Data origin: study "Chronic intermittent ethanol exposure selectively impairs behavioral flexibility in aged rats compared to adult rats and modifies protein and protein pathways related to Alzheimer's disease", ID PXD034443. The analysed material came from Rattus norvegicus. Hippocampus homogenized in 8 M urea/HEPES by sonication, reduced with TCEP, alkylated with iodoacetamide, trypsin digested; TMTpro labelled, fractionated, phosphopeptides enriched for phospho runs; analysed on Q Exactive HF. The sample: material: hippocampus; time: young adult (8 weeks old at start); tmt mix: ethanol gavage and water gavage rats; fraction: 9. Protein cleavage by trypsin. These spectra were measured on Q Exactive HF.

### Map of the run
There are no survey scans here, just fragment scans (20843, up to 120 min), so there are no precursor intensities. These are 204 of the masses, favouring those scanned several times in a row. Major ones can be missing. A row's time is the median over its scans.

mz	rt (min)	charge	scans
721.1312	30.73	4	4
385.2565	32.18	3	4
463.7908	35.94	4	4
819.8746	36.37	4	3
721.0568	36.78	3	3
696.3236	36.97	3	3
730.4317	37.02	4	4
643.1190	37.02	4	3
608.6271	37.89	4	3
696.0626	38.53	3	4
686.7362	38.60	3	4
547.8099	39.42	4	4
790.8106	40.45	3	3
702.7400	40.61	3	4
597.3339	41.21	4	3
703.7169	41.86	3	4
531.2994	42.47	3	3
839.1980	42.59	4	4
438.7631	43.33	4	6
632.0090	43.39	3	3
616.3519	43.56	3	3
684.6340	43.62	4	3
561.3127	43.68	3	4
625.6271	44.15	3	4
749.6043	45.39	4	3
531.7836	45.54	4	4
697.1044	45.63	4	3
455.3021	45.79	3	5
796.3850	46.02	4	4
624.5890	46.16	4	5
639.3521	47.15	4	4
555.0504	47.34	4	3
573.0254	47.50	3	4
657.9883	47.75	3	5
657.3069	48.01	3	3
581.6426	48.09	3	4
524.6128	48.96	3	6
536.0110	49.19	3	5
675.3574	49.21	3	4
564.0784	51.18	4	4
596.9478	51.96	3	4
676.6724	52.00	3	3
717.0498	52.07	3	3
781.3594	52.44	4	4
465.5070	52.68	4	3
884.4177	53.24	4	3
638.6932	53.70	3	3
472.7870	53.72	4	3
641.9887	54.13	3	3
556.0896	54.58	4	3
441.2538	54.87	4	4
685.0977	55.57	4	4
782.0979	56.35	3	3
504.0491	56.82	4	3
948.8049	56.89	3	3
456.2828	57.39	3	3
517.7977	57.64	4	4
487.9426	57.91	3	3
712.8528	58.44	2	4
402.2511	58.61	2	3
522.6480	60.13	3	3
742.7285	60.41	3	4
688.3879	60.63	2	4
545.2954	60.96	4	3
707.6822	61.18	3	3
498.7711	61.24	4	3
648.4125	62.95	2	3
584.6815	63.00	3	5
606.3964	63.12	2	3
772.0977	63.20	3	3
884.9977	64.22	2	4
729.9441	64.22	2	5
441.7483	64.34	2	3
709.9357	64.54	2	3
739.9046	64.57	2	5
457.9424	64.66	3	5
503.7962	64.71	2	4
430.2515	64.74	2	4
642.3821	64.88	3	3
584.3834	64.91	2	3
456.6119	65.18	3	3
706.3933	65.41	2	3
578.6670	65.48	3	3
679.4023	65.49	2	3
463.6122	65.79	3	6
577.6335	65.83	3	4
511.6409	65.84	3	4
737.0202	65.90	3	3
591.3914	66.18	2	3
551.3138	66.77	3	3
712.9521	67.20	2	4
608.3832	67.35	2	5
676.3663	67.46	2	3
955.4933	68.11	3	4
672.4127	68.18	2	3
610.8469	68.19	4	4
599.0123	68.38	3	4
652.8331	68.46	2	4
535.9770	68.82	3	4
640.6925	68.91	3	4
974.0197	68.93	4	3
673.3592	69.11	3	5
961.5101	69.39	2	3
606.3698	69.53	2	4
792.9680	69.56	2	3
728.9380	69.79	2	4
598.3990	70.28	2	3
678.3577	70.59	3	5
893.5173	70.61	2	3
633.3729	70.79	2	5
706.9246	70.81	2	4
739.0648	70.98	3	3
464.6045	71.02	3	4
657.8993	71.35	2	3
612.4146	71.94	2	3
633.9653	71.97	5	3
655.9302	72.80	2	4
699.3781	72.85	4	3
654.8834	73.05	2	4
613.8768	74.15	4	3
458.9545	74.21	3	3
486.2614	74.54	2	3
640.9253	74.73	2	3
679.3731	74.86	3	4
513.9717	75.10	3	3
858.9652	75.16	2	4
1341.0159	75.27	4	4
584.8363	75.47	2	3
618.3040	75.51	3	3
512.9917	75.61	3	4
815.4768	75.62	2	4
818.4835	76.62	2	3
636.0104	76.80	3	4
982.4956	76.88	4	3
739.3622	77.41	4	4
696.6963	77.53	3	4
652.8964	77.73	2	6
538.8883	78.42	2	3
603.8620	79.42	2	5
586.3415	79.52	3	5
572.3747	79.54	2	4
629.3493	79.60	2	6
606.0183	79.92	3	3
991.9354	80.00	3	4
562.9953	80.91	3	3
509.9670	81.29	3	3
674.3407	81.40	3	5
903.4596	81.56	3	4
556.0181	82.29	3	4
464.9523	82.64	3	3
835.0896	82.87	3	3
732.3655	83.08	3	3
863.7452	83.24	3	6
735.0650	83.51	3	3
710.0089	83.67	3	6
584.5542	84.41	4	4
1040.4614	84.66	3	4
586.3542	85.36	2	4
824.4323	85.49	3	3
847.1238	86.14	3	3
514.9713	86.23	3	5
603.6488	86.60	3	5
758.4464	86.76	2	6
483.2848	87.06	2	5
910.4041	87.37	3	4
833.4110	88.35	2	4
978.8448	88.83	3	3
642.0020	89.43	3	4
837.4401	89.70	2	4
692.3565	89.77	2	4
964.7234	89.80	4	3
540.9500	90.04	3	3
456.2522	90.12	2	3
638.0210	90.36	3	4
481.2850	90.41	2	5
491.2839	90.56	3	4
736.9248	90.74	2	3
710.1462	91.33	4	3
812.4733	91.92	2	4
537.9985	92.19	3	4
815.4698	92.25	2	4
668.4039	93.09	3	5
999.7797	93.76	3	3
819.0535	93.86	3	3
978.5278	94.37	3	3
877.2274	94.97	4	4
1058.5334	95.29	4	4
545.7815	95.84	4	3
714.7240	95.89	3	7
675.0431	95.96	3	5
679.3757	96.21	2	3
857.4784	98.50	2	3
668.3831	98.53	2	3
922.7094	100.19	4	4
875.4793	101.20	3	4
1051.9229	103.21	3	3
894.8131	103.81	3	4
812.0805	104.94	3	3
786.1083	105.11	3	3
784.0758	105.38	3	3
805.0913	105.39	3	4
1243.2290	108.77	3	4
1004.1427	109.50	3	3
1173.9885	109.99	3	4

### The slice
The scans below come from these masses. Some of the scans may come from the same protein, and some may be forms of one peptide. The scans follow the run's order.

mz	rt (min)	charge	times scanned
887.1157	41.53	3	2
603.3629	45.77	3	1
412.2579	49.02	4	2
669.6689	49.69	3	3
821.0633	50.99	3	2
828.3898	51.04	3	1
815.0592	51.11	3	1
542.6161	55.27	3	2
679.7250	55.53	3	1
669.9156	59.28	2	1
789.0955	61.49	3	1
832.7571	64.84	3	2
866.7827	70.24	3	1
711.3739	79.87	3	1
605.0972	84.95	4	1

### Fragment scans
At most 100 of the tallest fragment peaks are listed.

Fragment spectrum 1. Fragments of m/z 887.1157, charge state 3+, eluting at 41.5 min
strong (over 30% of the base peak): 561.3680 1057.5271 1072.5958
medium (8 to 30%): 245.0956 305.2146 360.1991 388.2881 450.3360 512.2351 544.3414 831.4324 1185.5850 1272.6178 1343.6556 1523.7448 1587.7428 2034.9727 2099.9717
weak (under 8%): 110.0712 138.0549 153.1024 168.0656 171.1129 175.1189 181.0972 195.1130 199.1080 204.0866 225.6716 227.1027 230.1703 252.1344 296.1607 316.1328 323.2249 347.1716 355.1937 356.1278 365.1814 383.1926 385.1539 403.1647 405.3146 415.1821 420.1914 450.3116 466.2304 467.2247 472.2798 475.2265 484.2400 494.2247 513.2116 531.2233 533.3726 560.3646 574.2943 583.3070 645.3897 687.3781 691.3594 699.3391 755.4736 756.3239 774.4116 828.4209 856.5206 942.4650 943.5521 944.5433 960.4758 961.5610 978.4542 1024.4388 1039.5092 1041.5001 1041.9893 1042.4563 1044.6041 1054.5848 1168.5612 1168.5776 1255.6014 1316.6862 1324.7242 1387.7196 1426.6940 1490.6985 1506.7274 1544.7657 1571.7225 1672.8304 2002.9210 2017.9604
Peak annotations: y10 1057.5271, b2 561.3680, b7 1072.5958, y3 360.1991, y15-CH4SO 1523.7448, PPTSE internal 512.2351, y8 831.4324, y12 1272.6178, y20-CH4SO 2034.9727, y13 1343.6556, y15 1587.7428, whole tag 305.2146, PM(ox) internal 245.0956, y11 1185.5850, b2-NH3 544.3414, PM(ox)A internal 316.1328, b7-H2O 1054.5848, PM(ox)ASQ internal 531.2233, PEGSL internal 484.2400, y9 960.4758, y11-NH3 1168.5612, a7 1044.6041, PPT internal 296.1607, y4 475.2265, y6 687.3781, b5 856.5206, y1 175.1189, a1 405.3146, y10-H2O 1039.5092, PT-H2O internal 181.0972, y5 574.2943, PM(ox)AS internal 403.1647, b6 943.5521, y7 774.4116, PPTS internal 383.1926, y14-CH4SO 1426.6940, PT internal 199.1080, y12-NH3 1255.6014, PTSE internal 415.1821, a2 533.3726, b10 1387.7196, b9 1316.6862, b6^2+ 472.2798, EP internal 227.1027, PT-CO internal 171.1129, y9-H2O 942.4650, PP internal 195.1130, b4 755.4736, y14 1490.6985, PEGSLV internal 583.3070
Candidates, best first:
- K(tmtpro)QPPTSEPM(ox)ASQPEGSLVDGQR (strong)
- K(tmtpro)QPPTSEP(ox)MASQPEGSLVDGQR (very weak)
Positional isomers that this scan does not fully resolve.
From: Spectrin beta chain, non-erythrocytic 2 (Sptbn2, Q9QWN8)

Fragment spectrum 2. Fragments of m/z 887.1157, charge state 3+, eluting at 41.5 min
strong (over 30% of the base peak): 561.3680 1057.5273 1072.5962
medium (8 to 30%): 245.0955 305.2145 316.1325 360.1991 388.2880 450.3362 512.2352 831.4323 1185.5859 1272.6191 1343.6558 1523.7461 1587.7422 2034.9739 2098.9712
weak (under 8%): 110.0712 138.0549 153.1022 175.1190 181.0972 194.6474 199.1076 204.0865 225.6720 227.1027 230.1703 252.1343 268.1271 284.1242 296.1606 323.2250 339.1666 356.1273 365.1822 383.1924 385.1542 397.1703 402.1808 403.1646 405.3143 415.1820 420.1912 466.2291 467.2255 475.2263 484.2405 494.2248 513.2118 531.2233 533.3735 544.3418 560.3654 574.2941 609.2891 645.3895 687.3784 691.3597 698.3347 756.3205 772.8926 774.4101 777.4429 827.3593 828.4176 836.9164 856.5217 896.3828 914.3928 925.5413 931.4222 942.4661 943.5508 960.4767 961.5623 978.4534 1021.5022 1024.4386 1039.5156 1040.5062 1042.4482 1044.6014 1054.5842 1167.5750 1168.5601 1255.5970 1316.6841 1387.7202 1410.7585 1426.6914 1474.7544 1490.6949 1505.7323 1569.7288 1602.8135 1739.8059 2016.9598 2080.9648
The same precursor as scan 1 and at about the same time. Recurring here: that scan's y8, y9, y10, y11, y12, y13, y14 and y15.
Peak annotations: y10 1057.5273, b2 561.3680, b7 1072.5962, y3 360.1991, y15-CH4SO 1523.7461, y15 1587.7422, y8 831.4323, y12 1272.6191, y20-CH4SO 2034.9739, PPTSE internal 512.2352, y20 2098.9712, y13 1343.6558, PM(ox) internal 245.0955, whole tag 305.2145, PM(ox)A internal 316.1325, y11 1185.5859, b2-NH3 544.3418, b7-H2O 1054.5842, PM(ox)ASQ internal 531.2233, y9 960.4767, PEGSL internal 484.2405, y4 475.2263, b6 943.5508, PPT internal 296.1606, a7 1044.6014, y5 574.2941, y11-NH3 1168.5601, b5 856.5217, y11-H2O 1167.5750, y6 687.3784, y7 774.4101, y1 175.1190, y20-H2O 2080.9648, PM(ox)AS internal 403.1646, PT-H2O internal 181.0972, y15-H2O 1569.7288, y10-NH3 1040.5062, PPTS internal 383.1924, b6-H2O 925.5413, b10 1387.7202, a1 405.3143, y14-CH4SO 1426.6914, PT internal 199.1076, y10-H2O 1039.5156, a2 533.3735, b12 1602.8135, b11 1474.7544, y12-NH3 1255.5970, b9 1316.6841, EP internal 227.1027, PTSE internal 415.1820, y14 1490.6949, y9-H2O 942.4661, b11-CH4SO 1410.7585, PEG internal 284.1242, PPTSEP internal 609.2891
Candidates, best first:
- K(tmtpro)QPPTSEPM(ox)ASQPEGSLVDGQR (strong)
- K(tmtpro)QPPTSEP(ox)MASQPEGSLVDGQR (very weak)
Positional isomers that this scan does not fully resolve.
From: Spectrin beta chain, non-erythrocytic 2 (Sptbn2, Q9QWN8)

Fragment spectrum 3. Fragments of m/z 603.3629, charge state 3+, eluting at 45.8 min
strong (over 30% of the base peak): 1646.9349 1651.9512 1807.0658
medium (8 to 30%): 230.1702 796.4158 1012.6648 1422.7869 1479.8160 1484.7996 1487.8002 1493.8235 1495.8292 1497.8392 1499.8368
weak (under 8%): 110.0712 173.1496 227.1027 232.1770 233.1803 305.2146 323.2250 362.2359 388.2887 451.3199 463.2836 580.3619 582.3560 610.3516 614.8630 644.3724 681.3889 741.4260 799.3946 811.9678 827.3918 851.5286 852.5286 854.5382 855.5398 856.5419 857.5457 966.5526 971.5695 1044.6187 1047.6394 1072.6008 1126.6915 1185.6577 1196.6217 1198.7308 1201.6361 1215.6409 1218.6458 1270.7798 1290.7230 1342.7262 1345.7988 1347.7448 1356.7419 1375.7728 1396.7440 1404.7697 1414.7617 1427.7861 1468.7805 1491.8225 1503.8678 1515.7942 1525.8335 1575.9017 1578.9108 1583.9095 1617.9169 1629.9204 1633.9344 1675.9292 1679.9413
Peak annotations: b5 796.4158, y3 1012.6648, y1 451.3199, whole tag 305.2146, y2 580.3619, b3 610.3516, b4 681.3889, b2 463.2836, b1 362.2359, y5 1198.7308, y6 1345.7988, a3 582.3560, b6^2+ 614.8630
Candidates, best first:
- (tmtpro)-GTFADK(tmtpro)EK(tmtpro) (strong)
From: Small nuclear ribonucleoprotein polypeptide B2 (Snrpb2, A0ABK0KZ46)

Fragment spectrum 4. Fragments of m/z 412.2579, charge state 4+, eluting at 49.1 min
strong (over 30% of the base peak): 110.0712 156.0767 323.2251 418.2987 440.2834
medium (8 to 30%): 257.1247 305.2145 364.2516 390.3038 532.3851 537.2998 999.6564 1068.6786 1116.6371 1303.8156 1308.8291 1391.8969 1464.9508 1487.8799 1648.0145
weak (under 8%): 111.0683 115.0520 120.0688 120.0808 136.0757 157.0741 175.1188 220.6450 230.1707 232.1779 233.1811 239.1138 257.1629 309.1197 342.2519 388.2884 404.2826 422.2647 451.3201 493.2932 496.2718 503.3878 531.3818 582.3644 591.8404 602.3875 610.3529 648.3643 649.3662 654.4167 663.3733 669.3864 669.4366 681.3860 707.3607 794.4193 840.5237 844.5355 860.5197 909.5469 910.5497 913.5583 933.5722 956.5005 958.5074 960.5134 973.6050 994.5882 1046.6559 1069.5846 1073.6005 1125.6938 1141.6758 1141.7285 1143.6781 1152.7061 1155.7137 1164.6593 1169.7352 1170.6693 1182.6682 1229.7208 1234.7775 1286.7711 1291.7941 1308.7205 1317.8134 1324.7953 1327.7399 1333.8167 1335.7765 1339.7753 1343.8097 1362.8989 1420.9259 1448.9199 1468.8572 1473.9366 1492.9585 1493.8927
Peak annotations: none made
Candidates, best first: no confident match

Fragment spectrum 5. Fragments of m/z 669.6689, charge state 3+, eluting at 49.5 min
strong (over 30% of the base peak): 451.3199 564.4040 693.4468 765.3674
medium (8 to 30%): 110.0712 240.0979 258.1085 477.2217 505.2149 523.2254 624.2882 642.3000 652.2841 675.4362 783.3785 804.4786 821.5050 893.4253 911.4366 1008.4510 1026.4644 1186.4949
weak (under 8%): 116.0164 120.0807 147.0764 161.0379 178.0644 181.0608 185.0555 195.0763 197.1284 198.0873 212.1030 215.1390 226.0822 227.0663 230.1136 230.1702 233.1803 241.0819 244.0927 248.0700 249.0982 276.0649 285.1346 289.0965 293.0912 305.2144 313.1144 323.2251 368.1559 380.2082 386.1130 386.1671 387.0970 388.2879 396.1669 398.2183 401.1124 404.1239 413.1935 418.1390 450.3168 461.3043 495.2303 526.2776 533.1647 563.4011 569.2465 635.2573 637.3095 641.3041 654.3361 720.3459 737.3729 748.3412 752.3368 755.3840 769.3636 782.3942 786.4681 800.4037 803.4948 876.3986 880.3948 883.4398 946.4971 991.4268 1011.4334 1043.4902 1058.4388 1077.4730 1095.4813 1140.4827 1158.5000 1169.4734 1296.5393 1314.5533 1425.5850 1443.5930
Peak annotations: y1 451.3199, y2 564.4040, y3 693.4468, b6-H2O 765.3674, b5-H2O 652.2841, b6 783.3785, b8 1026.4644, b8-H2O 1008.4510, b7 911.4366, b7-H2O 893.4253, b4 523.2254, b4-H2O 505.2149, y4-NH3 804.4786, imm(H) 110.0712, b2 258.1085, y3-H2O 675.4362, b2-H2O 240.0979, y4 821.5050, b9 1186.4949, DC(cam) internal 276.0649, QD internal 244.0927, C(cam)Q internal 289.0965, whole tag 305.2144, b2-NH3 241.0819, y4-H2O 803.4948, a6 755.3840, a4 495.2303, QDC(cam) internal 404.1239, HF internal 285.1346, imm(F) 120.0807, QHFL internal 526.2776, b3-H2O 368.1559, C(cam)QE internal 418.1390, b3 386.1671, QHF internal 413.1935, b9-NH3 1169.4734, a9 1158.5000, DC(cam)-CO internal 248.0700, b10 1314.5533, a2 230.1136, b11-H2O 1425.5850, HFL internal 398.2183, b10-H2O 1296.5393, DC(cam)QE internal 533.1647, b11 1443.5930, a7 883.4398
Candidates, best first:
- EQQHFLQDC(cam)QELK(tmtpro) (very strong)
From: Spectrin beta chain, non-erythrocytic 2 (Sptbn2, Q9QWN8)

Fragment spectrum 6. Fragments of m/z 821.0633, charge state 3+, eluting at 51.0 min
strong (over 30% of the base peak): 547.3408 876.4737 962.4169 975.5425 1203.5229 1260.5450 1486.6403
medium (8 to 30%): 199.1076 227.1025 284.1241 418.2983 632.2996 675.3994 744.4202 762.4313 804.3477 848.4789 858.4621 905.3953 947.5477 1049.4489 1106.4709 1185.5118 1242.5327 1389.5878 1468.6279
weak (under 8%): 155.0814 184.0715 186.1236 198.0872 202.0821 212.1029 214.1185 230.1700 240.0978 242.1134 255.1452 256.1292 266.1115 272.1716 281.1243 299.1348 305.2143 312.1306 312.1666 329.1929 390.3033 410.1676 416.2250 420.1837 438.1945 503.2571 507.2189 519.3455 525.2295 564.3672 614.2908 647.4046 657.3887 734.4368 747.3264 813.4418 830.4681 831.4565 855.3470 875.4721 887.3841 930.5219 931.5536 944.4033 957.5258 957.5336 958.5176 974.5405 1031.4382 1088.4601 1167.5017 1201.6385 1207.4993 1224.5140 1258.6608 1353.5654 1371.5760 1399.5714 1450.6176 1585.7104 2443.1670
Peak annotations: y16 1486.6403, b5 876.4737, b6 975.5425, y14 1260.5450, y13 1203.5229, b2 547.3408, y10 962.4169, b3 675.3994, b1 418.2983, y6 632.2996, y12 1106.4709, b4 762.4313, b4-H2O 744.4202, y16-H2O 1468.6279, y8 804.3477, a6 947.5477, y11 1049.4489, PEG internal 284.1241, b5-H2O 858.4621, y15 1389.5878, a5 848.4789, y9 905.3953, y14-H2O 1242.5327, PE internal 227.1025, y13-H2O 1185.5118, PE-CO internal 199.1076, y5 503.2571, y15-H2O 1371.5760, GP internal 155.0814, b8 1201.6385, y7 747.3264, y11-H2O 1031.4382, y12-H2O 1088.4601, SN internal 202.0821, y3 329.1929, y10-H2O 944.4033, a1 390.3033, a4 734.4368, b9 1258.6608, y4 416.2250, a3 647.4046, PEGPG internal 438.1945, GPG internal 212.1029, GPGS internal 299.1348, whole tag 305.2143, b6-NH3 958.5176, y2-NH3 255.1452, y11^2+ 525.2295, PGS internal 242.1134, y17 1585.7104, y2 272.1716, b3-H2O 657.3887, PEG-H2O internal 266.1115, y3-NH3 312.1666, a2 519.3455, y9-H2O 887.3841, SN-H2O internal 184.0715, NV-CO internal 186.1236, b6-H2O 957.5336, NV internal 214.1185, y6-H2O 614.2908
Candidates, best first:
- (tmtpro)-LEQSNVPEGPGSGTGDESSGPR (very strong)
From: Spectrin beta chain, non-erythrocytic 2 (Sptbn2, Q9QWN8)

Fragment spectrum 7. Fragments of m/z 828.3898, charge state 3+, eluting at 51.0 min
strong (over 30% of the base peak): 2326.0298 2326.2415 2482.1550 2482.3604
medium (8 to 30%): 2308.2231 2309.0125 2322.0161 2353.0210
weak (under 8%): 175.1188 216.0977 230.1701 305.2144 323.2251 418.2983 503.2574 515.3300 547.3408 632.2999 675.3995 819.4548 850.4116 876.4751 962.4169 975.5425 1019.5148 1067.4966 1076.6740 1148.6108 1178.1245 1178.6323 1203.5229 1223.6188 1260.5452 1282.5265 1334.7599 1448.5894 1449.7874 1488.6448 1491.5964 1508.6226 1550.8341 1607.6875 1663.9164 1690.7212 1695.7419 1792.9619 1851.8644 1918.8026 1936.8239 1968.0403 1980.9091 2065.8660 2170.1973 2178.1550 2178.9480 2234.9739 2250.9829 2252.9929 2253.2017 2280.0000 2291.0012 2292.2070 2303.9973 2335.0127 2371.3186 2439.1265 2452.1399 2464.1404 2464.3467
Relative to scan 6, this peptide measures about 21.98 Da heavier. The peaks in common include that scan's b3, b5, b6, y5, y6, y10, y13 and y14. Moved by the same mass: that scan's b8 to 1223.6188, y16 to 1508.6226, y17 to 1607.6875.
Peak annotations: y6 632.2999, y14 1260.5452, b5 876.4751, b16 1851.8644, y20 1936.8239, b6 975.5425, y21 2065.8660, y5 503.2574, y1 175.1188, b2 547.3408, y16-NH3 1491.5964, b8 1223.6188, b3 675.3995, y16 1508.6226, b1 418.2983, y13 1203.5229, y10 962.4169, whole tag 305.2144, y17 1607.6875, b17 1980.9091, y20-H2O 1918.8026
Candidates, best first:
- (tmtpro)-LEQSNVPEGPGSGTGDESSGPR and a sodium ion in place of a proton (+21.982 Da), position not fixed by the fragments (strong)
From: Spectrin beta chain, non-erythrocytic 2 (Sptbn2, Q9QWN8)

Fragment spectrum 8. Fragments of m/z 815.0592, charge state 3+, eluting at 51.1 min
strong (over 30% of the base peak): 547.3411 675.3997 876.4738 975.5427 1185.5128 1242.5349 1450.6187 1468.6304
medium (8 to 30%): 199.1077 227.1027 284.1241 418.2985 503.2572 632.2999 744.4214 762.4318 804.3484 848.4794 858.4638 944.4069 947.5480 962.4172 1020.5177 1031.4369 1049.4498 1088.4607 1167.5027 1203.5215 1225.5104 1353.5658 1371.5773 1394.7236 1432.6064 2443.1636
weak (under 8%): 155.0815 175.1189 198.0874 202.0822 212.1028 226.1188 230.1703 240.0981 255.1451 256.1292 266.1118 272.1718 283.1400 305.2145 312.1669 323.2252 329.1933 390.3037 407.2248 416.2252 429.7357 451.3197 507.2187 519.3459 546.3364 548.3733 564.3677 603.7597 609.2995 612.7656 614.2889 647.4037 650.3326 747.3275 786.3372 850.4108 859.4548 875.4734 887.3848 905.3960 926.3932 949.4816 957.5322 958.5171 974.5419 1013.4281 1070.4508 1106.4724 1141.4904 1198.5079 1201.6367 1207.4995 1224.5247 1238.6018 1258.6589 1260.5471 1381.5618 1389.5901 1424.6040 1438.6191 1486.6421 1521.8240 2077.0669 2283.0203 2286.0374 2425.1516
Peak annotations: none made
Candidates, best first: none found

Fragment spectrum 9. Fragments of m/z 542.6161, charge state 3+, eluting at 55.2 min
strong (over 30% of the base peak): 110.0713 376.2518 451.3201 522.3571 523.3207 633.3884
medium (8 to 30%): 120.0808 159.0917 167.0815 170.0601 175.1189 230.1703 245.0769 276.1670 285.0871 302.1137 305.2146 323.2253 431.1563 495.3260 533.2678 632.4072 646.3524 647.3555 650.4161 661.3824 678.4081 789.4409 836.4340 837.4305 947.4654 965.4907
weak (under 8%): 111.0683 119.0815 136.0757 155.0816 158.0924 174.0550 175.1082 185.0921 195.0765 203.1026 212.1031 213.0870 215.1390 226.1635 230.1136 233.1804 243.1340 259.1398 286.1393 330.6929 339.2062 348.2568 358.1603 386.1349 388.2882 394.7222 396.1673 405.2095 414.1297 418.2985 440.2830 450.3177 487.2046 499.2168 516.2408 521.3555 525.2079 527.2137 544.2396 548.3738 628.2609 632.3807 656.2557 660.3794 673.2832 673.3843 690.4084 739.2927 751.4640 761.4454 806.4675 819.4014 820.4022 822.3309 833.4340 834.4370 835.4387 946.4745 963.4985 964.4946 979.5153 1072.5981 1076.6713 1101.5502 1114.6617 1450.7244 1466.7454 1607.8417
Peak annotations: y1 451.3201, y2 522.3571, y3-NH3 633.3884, imm(W) 159.0917, whole tag 305.2146, y3 650.4161, b3 431.1563, b2 302.1137, y3-H2O 632.4072, DEL internal 358.1603, b4 544.2396, y4 751.4640, b5 673.2832, DELE internal 487.2046, y1^2+ 226.1635
Candidates, best first:
- WDELETTTQAK(tmtpro) (very strong)
From: Spectrin beta chain, non-erythrocytic 2 (Sptbn2, Q9QWN8)

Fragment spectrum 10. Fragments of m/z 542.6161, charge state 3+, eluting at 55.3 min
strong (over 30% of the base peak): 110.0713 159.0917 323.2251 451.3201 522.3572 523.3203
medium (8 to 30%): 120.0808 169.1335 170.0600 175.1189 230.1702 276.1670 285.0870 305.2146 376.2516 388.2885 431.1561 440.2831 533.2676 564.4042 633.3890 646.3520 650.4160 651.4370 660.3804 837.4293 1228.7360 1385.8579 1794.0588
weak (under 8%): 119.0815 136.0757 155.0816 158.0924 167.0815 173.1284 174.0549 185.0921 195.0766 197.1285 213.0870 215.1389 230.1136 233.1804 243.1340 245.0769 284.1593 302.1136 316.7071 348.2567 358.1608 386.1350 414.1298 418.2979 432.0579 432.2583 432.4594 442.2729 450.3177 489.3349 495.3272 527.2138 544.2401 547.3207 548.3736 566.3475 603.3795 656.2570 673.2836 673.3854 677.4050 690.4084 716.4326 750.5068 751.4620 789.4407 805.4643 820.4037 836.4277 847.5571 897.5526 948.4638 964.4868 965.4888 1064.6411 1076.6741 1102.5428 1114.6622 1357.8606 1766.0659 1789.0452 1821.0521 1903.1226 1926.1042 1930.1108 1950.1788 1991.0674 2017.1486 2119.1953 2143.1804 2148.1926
The same precursor as scan 9 and at about the same time. The peaks in common include scan 9's b2, b3, b4, b5, y1, y2, y3 and y4.
Peak annotations: y1 451.3201, y2 522.3572, imm(W) 159.0917, whole tag 305.2146, y3-NH3 633.3890, y3 650.4160, b3 431.1561, b2 302.1136, b4 544.2401, DEL internal 358.1608, y4 751.4620, b5 673.2836
Candidates, best first:
- WDELETTTQAK(tmtpro) (very strong)
From: Spectrin beta chain, non-erythrocytic 2 (Sptbn2, Q9QWN8)

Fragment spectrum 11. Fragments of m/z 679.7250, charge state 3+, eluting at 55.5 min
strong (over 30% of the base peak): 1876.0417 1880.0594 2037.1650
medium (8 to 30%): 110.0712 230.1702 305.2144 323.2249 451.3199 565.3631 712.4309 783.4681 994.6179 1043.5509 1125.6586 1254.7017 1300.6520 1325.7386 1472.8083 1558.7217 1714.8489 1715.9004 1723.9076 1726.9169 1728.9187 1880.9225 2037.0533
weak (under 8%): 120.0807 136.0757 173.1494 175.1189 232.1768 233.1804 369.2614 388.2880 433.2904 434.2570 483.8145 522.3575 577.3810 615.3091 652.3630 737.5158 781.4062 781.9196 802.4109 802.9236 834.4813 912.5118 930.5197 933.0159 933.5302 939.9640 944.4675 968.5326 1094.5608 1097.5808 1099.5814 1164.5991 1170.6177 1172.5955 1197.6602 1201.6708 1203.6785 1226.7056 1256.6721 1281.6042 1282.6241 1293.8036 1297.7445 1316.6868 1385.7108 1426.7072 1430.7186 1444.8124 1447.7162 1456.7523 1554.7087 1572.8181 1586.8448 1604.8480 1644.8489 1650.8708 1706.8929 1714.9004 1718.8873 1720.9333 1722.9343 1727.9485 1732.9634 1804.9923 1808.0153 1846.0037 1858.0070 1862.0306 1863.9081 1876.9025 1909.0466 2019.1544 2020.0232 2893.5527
Peak annotations: prec 2037.1650, b5 1254.7017, y1 451.3199, b6 1325.7386, b3 994.6179, whole tag 305.2144, y4 783.4681, y3 712.4309, y2 565.3631, y6 1043.5509, b7 1472.8083, b4 1125.6586, y8 1300.6520, b8 1586.8448, y5 912.5118, a5 1226.7056, y7 1172.5955, b1^2+ 369.2614, a6 1297.7445, a7 1444.8124, b1 737.5158, imm(F) 120.0807, b2^2+ 433.2904
Candidates, best first:
- (tmtpro)-K(tmtpro)QEMEAFNK(tmtpro) (very strong)
From: Spectrin beta chain, non-erythrocytic 2 (Sptbn2, Q9QWN8)

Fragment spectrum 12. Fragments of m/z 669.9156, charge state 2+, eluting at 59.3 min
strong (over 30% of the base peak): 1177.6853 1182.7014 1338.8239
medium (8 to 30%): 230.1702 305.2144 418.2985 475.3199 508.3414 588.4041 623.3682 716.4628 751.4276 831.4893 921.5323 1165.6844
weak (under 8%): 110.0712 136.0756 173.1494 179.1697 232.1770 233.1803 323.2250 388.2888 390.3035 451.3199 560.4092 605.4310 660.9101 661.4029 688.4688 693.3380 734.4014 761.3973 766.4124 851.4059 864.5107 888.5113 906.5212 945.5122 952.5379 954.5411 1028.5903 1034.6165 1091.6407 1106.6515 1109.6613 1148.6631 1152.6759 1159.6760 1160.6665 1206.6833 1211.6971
Peak annotations: prec 1338.8239, y2 508.3414, b5 831.4893, y6 921.5323, b1 418.2985, whole tag 305.2144, y3 623.3682, y4 751.4276, b4 716.4628, b2 475.3199, b3 588.4041, a1 390.3035, y1 451.3199, a3 560.4092, b6 888.5113, y5 864.5107, y4-NH3 734.4014, prec-H2O^2+ 660.9101, prec-NH3^2+ 661.4029, a4 688.4688
Candidates, best first:
- (tmtpro)-LGLQDGK(tmtpro) (very strong)
From: Spectrin beta chain, non-erythrocytic 2 (Sptbn2, Q9QWN8)

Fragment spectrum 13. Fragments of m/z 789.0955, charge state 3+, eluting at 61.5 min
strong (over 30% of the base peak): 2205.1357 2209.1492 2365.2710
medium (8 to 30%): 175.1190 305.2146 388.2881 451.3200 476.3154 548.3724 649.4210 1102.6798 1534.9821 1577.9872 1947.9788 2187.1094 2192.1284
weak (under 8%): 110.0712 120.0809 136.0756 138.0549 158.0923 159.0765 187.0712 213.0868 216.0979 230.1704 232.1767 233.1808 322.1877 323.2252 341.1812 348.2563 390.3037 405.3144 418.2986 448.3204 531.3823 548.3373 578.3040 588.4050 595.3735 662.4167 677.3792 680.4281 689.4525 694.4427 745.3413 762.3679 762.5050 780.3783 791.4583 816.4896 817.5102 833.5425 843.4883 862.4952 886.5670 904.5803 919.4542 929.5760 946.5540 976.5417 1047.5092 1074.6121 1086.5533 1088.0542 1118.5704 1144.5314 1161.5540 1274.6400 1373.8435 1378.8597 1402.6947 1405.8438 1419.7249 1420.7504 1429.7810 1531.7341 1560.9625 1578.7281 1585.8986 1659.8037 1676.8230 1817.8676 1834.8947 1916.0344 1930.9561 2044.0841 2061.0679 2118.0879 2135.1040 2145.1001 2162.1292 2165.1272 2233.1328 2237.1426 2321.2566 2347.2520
Peak annotations: prec 2365.2710, y15 1947.9788, whole tag 305.2146, y1 175.1190, b1 418.2986, y10 1419.7249, y8-NH3 1161.5540, y5 780.3783, y14 1834.8947, b6 946.5540, y14-NH3 1817.8676, y9-NH3 1274.6400, b2 531.3823, b4 689.4525, y15-NH3 1930.9561, y7-NH3 1047.5092, b11 1585.8986, b14 2044.0841, a1 390.3037, b3 588.4050, y6-NH3 919.4542, y10-NH3 1402.6947, b5 817.5102, y11-NH3 1531.7341, y2 322.1877, imm(F) 120.0809, y4 578.3040, b13 1916.0344, y1-NH3 158.0923, y12-NH3 1659.8037, b7 1074.6121, y12 1676.8230
Candidates, best first:
- (tmtpro)-IIGTQEQLNQRW(ox)QQFR (strong)
From: Spectrin beta chain, non-erythrocytic 2 (Sptbn2, Q9QWN8)

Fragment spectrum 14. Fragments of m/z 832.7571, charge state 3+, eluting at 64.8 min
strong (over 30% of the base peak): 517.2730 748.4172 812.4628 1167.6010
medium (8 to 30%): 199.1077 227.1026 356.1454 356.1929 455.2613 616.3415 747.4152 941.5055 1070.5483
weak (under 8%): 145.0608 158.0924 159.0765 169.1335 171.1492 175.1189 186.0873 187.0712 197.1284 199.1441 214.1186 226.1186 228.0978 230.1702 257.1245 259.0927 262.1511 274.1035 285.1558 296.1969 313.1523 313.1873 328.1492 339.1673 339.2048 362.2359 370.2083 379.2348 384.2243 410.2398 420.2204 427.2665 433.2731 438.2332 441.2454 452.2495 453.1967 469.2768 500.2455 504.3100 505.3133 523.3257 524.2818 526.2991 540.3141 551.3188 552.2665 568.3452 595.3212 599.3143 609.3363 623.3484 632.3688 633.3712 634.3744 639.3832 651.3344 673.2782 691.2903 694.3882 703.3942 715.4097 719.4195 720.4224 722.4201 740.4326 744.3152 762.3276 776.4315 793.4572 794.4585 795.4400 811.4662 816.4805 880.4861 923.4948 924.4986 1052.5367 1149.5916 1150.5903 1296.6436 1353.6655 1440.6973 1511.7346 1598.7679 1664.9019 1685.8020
Peak annotations: y8 812.4628, y11 1167.6010, y5 517.2730, EPE internal 356.1454, y9 941.5055, EP internal 227.1026, y6 616.3415, b5 455.2613, y10 1070.5483, EP-CO internal 199.1077, VNAA internal 356.1929, a2 171.1492, PV internal 197.1284, NAA internal 257.1245, y7 715.4097, y14 1440.6973, b3 313.1873, PV-CO internal 169.1335, y13 1353.6655, b6 568.3452, b4 384.2243, y5-NH3 500.2455, b2 199.1441, NAAI internal 370.2083, b8-H2O 722.4201, b7 639.3832, NA internal 186.0873, y1 175.1189, PEEPVV internal 651.3344, VNA internal 285.1558, PVV internal 296.1969, y8-H2O 794.4585, PEEPV internal 552.2665, y8-NH3 795.4400, b5-NH3 438.2332, b8 740.4326, y12 1296.6436, b6-NH3 551.3188, y10-H2O 1052.5367, GE internal 187.0712, SGE internal 274.1035, b9-H2O 793.4572, y4 420.2204, EE internal 259.0927, y9-H2O 923.4948, y15 1511.7346, y1-NH3 158.0924, y11-H2O 1149.5916, PEEP internal 453.1967, b10-H2O 880.4861, a5 427.2665, AS internal 159.0765, y16 1598.7679, y2 262.1511, VN internal 214.1186, y17 1685.8020, SG internal 145.0608, y6-NH3 599.3143, b9 811.4662
Candidates, best first:
- VVNAAIATASSASGEPEEPVVPSASR (very strong)
From: Spectrin beta chain, non-erythrocytic 2 (Sptbn2, Q9QWN8)

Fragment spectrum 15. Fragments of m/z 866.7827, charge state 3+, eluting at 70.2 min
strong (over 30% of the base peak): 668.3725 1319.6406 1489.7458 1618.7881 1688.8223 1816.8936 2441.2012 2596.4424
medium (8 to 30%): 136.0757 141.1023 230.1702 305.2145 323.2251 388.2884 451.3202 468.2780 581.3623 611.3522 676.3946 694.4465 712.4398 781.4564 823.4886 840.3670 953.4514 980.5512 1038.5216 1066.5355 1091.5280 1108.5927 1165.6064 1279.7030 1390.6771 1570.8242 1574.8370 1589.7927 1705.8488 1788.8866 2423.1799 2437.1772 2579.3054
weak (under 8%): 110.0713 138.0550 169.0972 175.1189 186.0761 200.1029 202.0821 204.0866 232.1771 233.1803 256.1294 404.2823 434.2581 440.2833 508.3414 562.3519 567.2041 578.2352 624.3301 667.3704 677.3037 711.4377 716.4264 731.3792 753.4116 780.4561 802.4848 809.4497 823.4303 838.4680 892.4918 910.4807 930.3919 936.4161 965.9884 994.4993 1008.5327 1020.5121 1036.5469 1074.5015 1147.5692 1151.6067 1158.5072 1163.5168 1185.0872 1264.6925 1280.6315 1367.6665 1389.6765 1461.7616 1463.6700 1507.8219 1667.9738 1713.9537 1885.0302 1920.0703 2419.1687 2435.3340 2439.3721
Peak annotations: b12 1618.7881, b9 1319.6406, y3 668.3725, b11 1489.7458, b7 1091.5280, b10 1390.6771, y4 781.4564, y1 451.3202, whole tag 305.2145, y2 611.3522, y9 1279.7030, y6 980.5512, b15^2+ 965.9884, y5-NH3 892.4918, b16^2+ 994.4993, y11 1507.8219, b1 434.2581
Candidates, best first:
- (tmtpro)-EGAREEDLDAVEAQIGC(cam)K(tmtpro) (very strong)
From: F-box only protein 3 (Fbxo3, D4ABP9)

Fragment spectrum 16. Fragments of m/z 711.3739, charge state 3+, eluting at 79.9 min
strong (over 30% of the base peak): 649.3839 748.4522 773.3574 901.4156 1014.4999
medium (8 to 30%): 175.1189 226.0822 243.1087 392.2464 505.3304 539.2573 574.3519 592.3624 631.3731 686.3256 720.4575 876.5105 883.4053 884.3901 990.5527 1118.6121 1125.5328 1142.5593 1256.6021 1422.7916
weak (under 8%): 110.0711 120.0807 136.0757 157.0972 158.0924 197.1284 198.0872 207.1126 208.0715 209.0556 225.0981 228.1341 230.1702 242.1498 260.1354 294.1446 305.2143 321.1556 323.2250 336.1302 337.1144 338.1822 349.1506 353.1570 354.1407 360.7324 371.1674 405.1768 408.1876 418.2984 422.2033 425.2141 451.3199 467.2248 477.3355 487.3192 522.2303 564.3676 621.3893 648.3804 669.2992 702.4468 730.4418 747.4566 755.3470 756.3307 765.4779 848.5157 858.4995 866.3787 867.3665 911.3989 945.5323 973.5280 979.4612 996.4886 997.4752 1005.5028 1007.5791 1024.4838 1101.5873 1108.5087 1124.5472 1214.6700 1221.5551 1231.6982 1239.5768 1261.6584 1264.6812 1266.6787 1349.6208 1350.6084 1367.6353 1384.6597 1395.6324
Peak annotations: b4 649.3839, b5 748.4522, y7 901.4156, y6 773.3574, y8 1014.4999, b6 876.5105, a5 720.4575, y10 1256.6021, b4-H2O 631.3731, b8 1118.6121, b3 592.3624, y7-NH3 884.3901, y5 686.3256, QN internal 243.1087, b2 505.3304, b7 990.5527, y1 175.1189, y9 1142.5593, b1 392.2464, y4 539.2573, b3-H2O 574.3519, y7-H2O 883.4053, y9-NH3 1125.5328, y3 425.2141, y10-NH3 1239.5768, b8-NH3 1101.5873, y2 338.1822, imm(F) 120.0807, y11-NH3 1367.6353, y4-NH3 522.2303, b9-NH3 1214.6700, a6 848.5157, b7-NH3 973.5280, y8-NH3 997.4752, y2-NH3 321.1556, b9 1231.6982, y11 1384.6597, a2 477.3355, y1-NH3 158.0924, y6-NH3 756.3307, y5-NH3 669.2992, QNQ internal 371.1674, whole tag 305.2143, a4 621.3893, b5-H2O 730.4418, QL internal 242.1498, y3-NH3 408.1876, y9-H2O 1124.5472, imm(Y) 136.0757, VQ internal 228.1341, SFN internal 349.1506, b6-H2O 858.4995, GV internal 157.0972, b2-H2O 487.3192, a3 564.3676, y6-H2O 755.3470, y8-H2O 996.4886
Candidates, best first:
- (tmtpro)-SLSGVQNQLQSFNSYR (very strong)
From: Spectrin beta chain, non-erythrocytic 2 (Sptbn2, Q9QWN8)

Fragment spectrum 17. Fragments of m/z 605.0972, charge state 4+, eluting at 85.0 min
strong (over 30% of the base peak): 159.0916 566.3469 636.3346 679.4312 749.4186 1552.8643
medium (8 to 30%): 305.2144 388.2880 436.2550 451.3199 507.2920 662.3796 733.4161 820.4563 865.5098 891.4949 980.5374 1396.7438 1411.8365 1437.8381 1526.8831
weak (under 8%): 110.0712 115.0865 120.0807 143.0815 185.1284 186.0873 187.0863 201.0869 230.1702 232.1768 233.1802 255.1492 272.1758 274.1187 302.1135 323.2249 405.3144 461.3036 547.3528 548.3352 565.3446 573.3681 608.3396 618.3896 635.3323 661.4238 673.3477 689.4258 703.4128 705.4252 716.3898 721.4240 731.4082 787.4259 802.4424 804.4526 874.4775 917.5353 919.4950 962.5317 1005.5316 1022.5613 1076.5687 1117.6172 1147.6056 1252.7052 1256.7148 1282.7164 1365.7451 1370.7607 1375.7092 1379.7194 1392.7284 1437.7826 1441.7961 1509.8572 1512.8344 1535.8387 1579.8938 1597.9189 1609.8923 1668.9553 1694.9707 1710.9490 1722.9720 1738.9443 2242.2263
Peak annotations: b3 636.3346, b4 749.4186, y2 566.3469, b9 1552.8643, y3 679.4312, imm(W) 159.0916, b5 820.4563, y1 451.3199, ANK(tmtpro)D internal 733.4161, NK(tmtpro)D internal 662.3796, b2 507.2920, whole tag 305.2144, b8 1437.8381, b6 891.4949, b1 436.2550, y7 1526.8831, y4 865.5098, y5 980.5374, b10 1738.9443, b9-NH3 1535.8387, y8 1597.9189, y2-H2O 548.3352, ANK(tmtpro) internal 618.3896, NK(tmtpro) internal 547.3528, a3 608.3396, DW-CO internal 274.1187, y9 1668.9553, a10 1710.9490, a4 721.4240, AANK(tmtpro) internal 689.4258, b4-H2O 731.4082, DW internal 302.1135, AN internal 186.0873, b5-H2O 802.4424, b7 1005.5316, y5-H2O 962.5317, AA internal 143.0815, AA-CO internal 115.0865, y7-NH3 1509.8572, LA internal 185.1284, AE internal 201.0869, y3-H2O 661.4238
Candidates, best first:
- (tmtpro)-MAELAANK(tmtpro)DWLDK(tmtpro) (very strong)
From: Spectrin beta chain, non-erythrocytic 2 (Sptbn2, Q9QWN8)

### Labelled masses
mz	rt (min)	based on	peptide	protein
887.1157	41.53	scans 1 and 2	K(tmtpro)QPPTSEPM(ox)ASQPEGSLVDGQR (site uncertain)	Sptbn2
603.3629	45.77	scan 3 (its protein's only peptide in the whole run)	(tmtpro)-GTFADK(tmtpro)EK(tmtpro)	Snrpb2 (rests on one peptide)
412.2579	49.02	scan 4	not assigned	-
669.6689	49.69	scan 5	EQQHFLQDC(cam)QELK(tmtpro)	Sptbn2
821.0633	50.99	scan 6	(tmtpro)-LEQSNVPEGPGSGTGDESSGPR	Sptbn2
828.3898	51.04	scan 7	(tmtpro)-LEQSNVPEGPGSGTGDESSGPR + a sodium ion in place of a proton (+21.982 Da) (site open)	Sptbn2
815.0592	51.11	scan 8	not assigned	-
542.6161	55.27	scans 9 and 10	WDELETTTQAK(tmtpro)	Sptbn2
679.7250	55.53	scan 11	(tmtpro)-K(tmtpro)QEMEAFNK(tmtpro)	Sptbn2
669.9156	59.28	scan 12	(tmtpro)-LGLQDGK(tmtpro)	Sptbn2
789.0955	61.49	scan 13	(tmtpro)-IIGTQEQLNQRW(ox)QQFR	Sptbn2
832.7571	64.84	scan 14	VVNAAIATASSASGEPEEPVVPSASR	Sptbn2
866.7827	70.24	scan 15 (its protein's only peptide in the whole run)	(tmtpro)-EGAREEDLDAVEAQIGC(cam)K(tmtpro)	Fbxo3 (rests on one peptide)
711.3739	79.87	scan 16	(tmtpro)-SLSGVQNQLQSFNSYR	Sptbn2
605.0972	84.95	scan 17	(tmtpro)-MAELAANK(tmtpro)DWLDK(tmtpro)	Sptbn2

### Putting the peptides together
- Scans 1, 2, 5, 6, 7, 9, 10, 11, 12, 13, 14, 16 and 17: 10 peptides of Spectrin beta chain, non-erythrocytic 2 (Sptbn2, Q9QWN8). These scans cover residues 336-351, 929-944, 1279-1291, 1323-1335, 1365-1375, 2096-2117, 2158-2179, 2228-2236, 2298-2304 and 2322-2347 of its 2388 residues.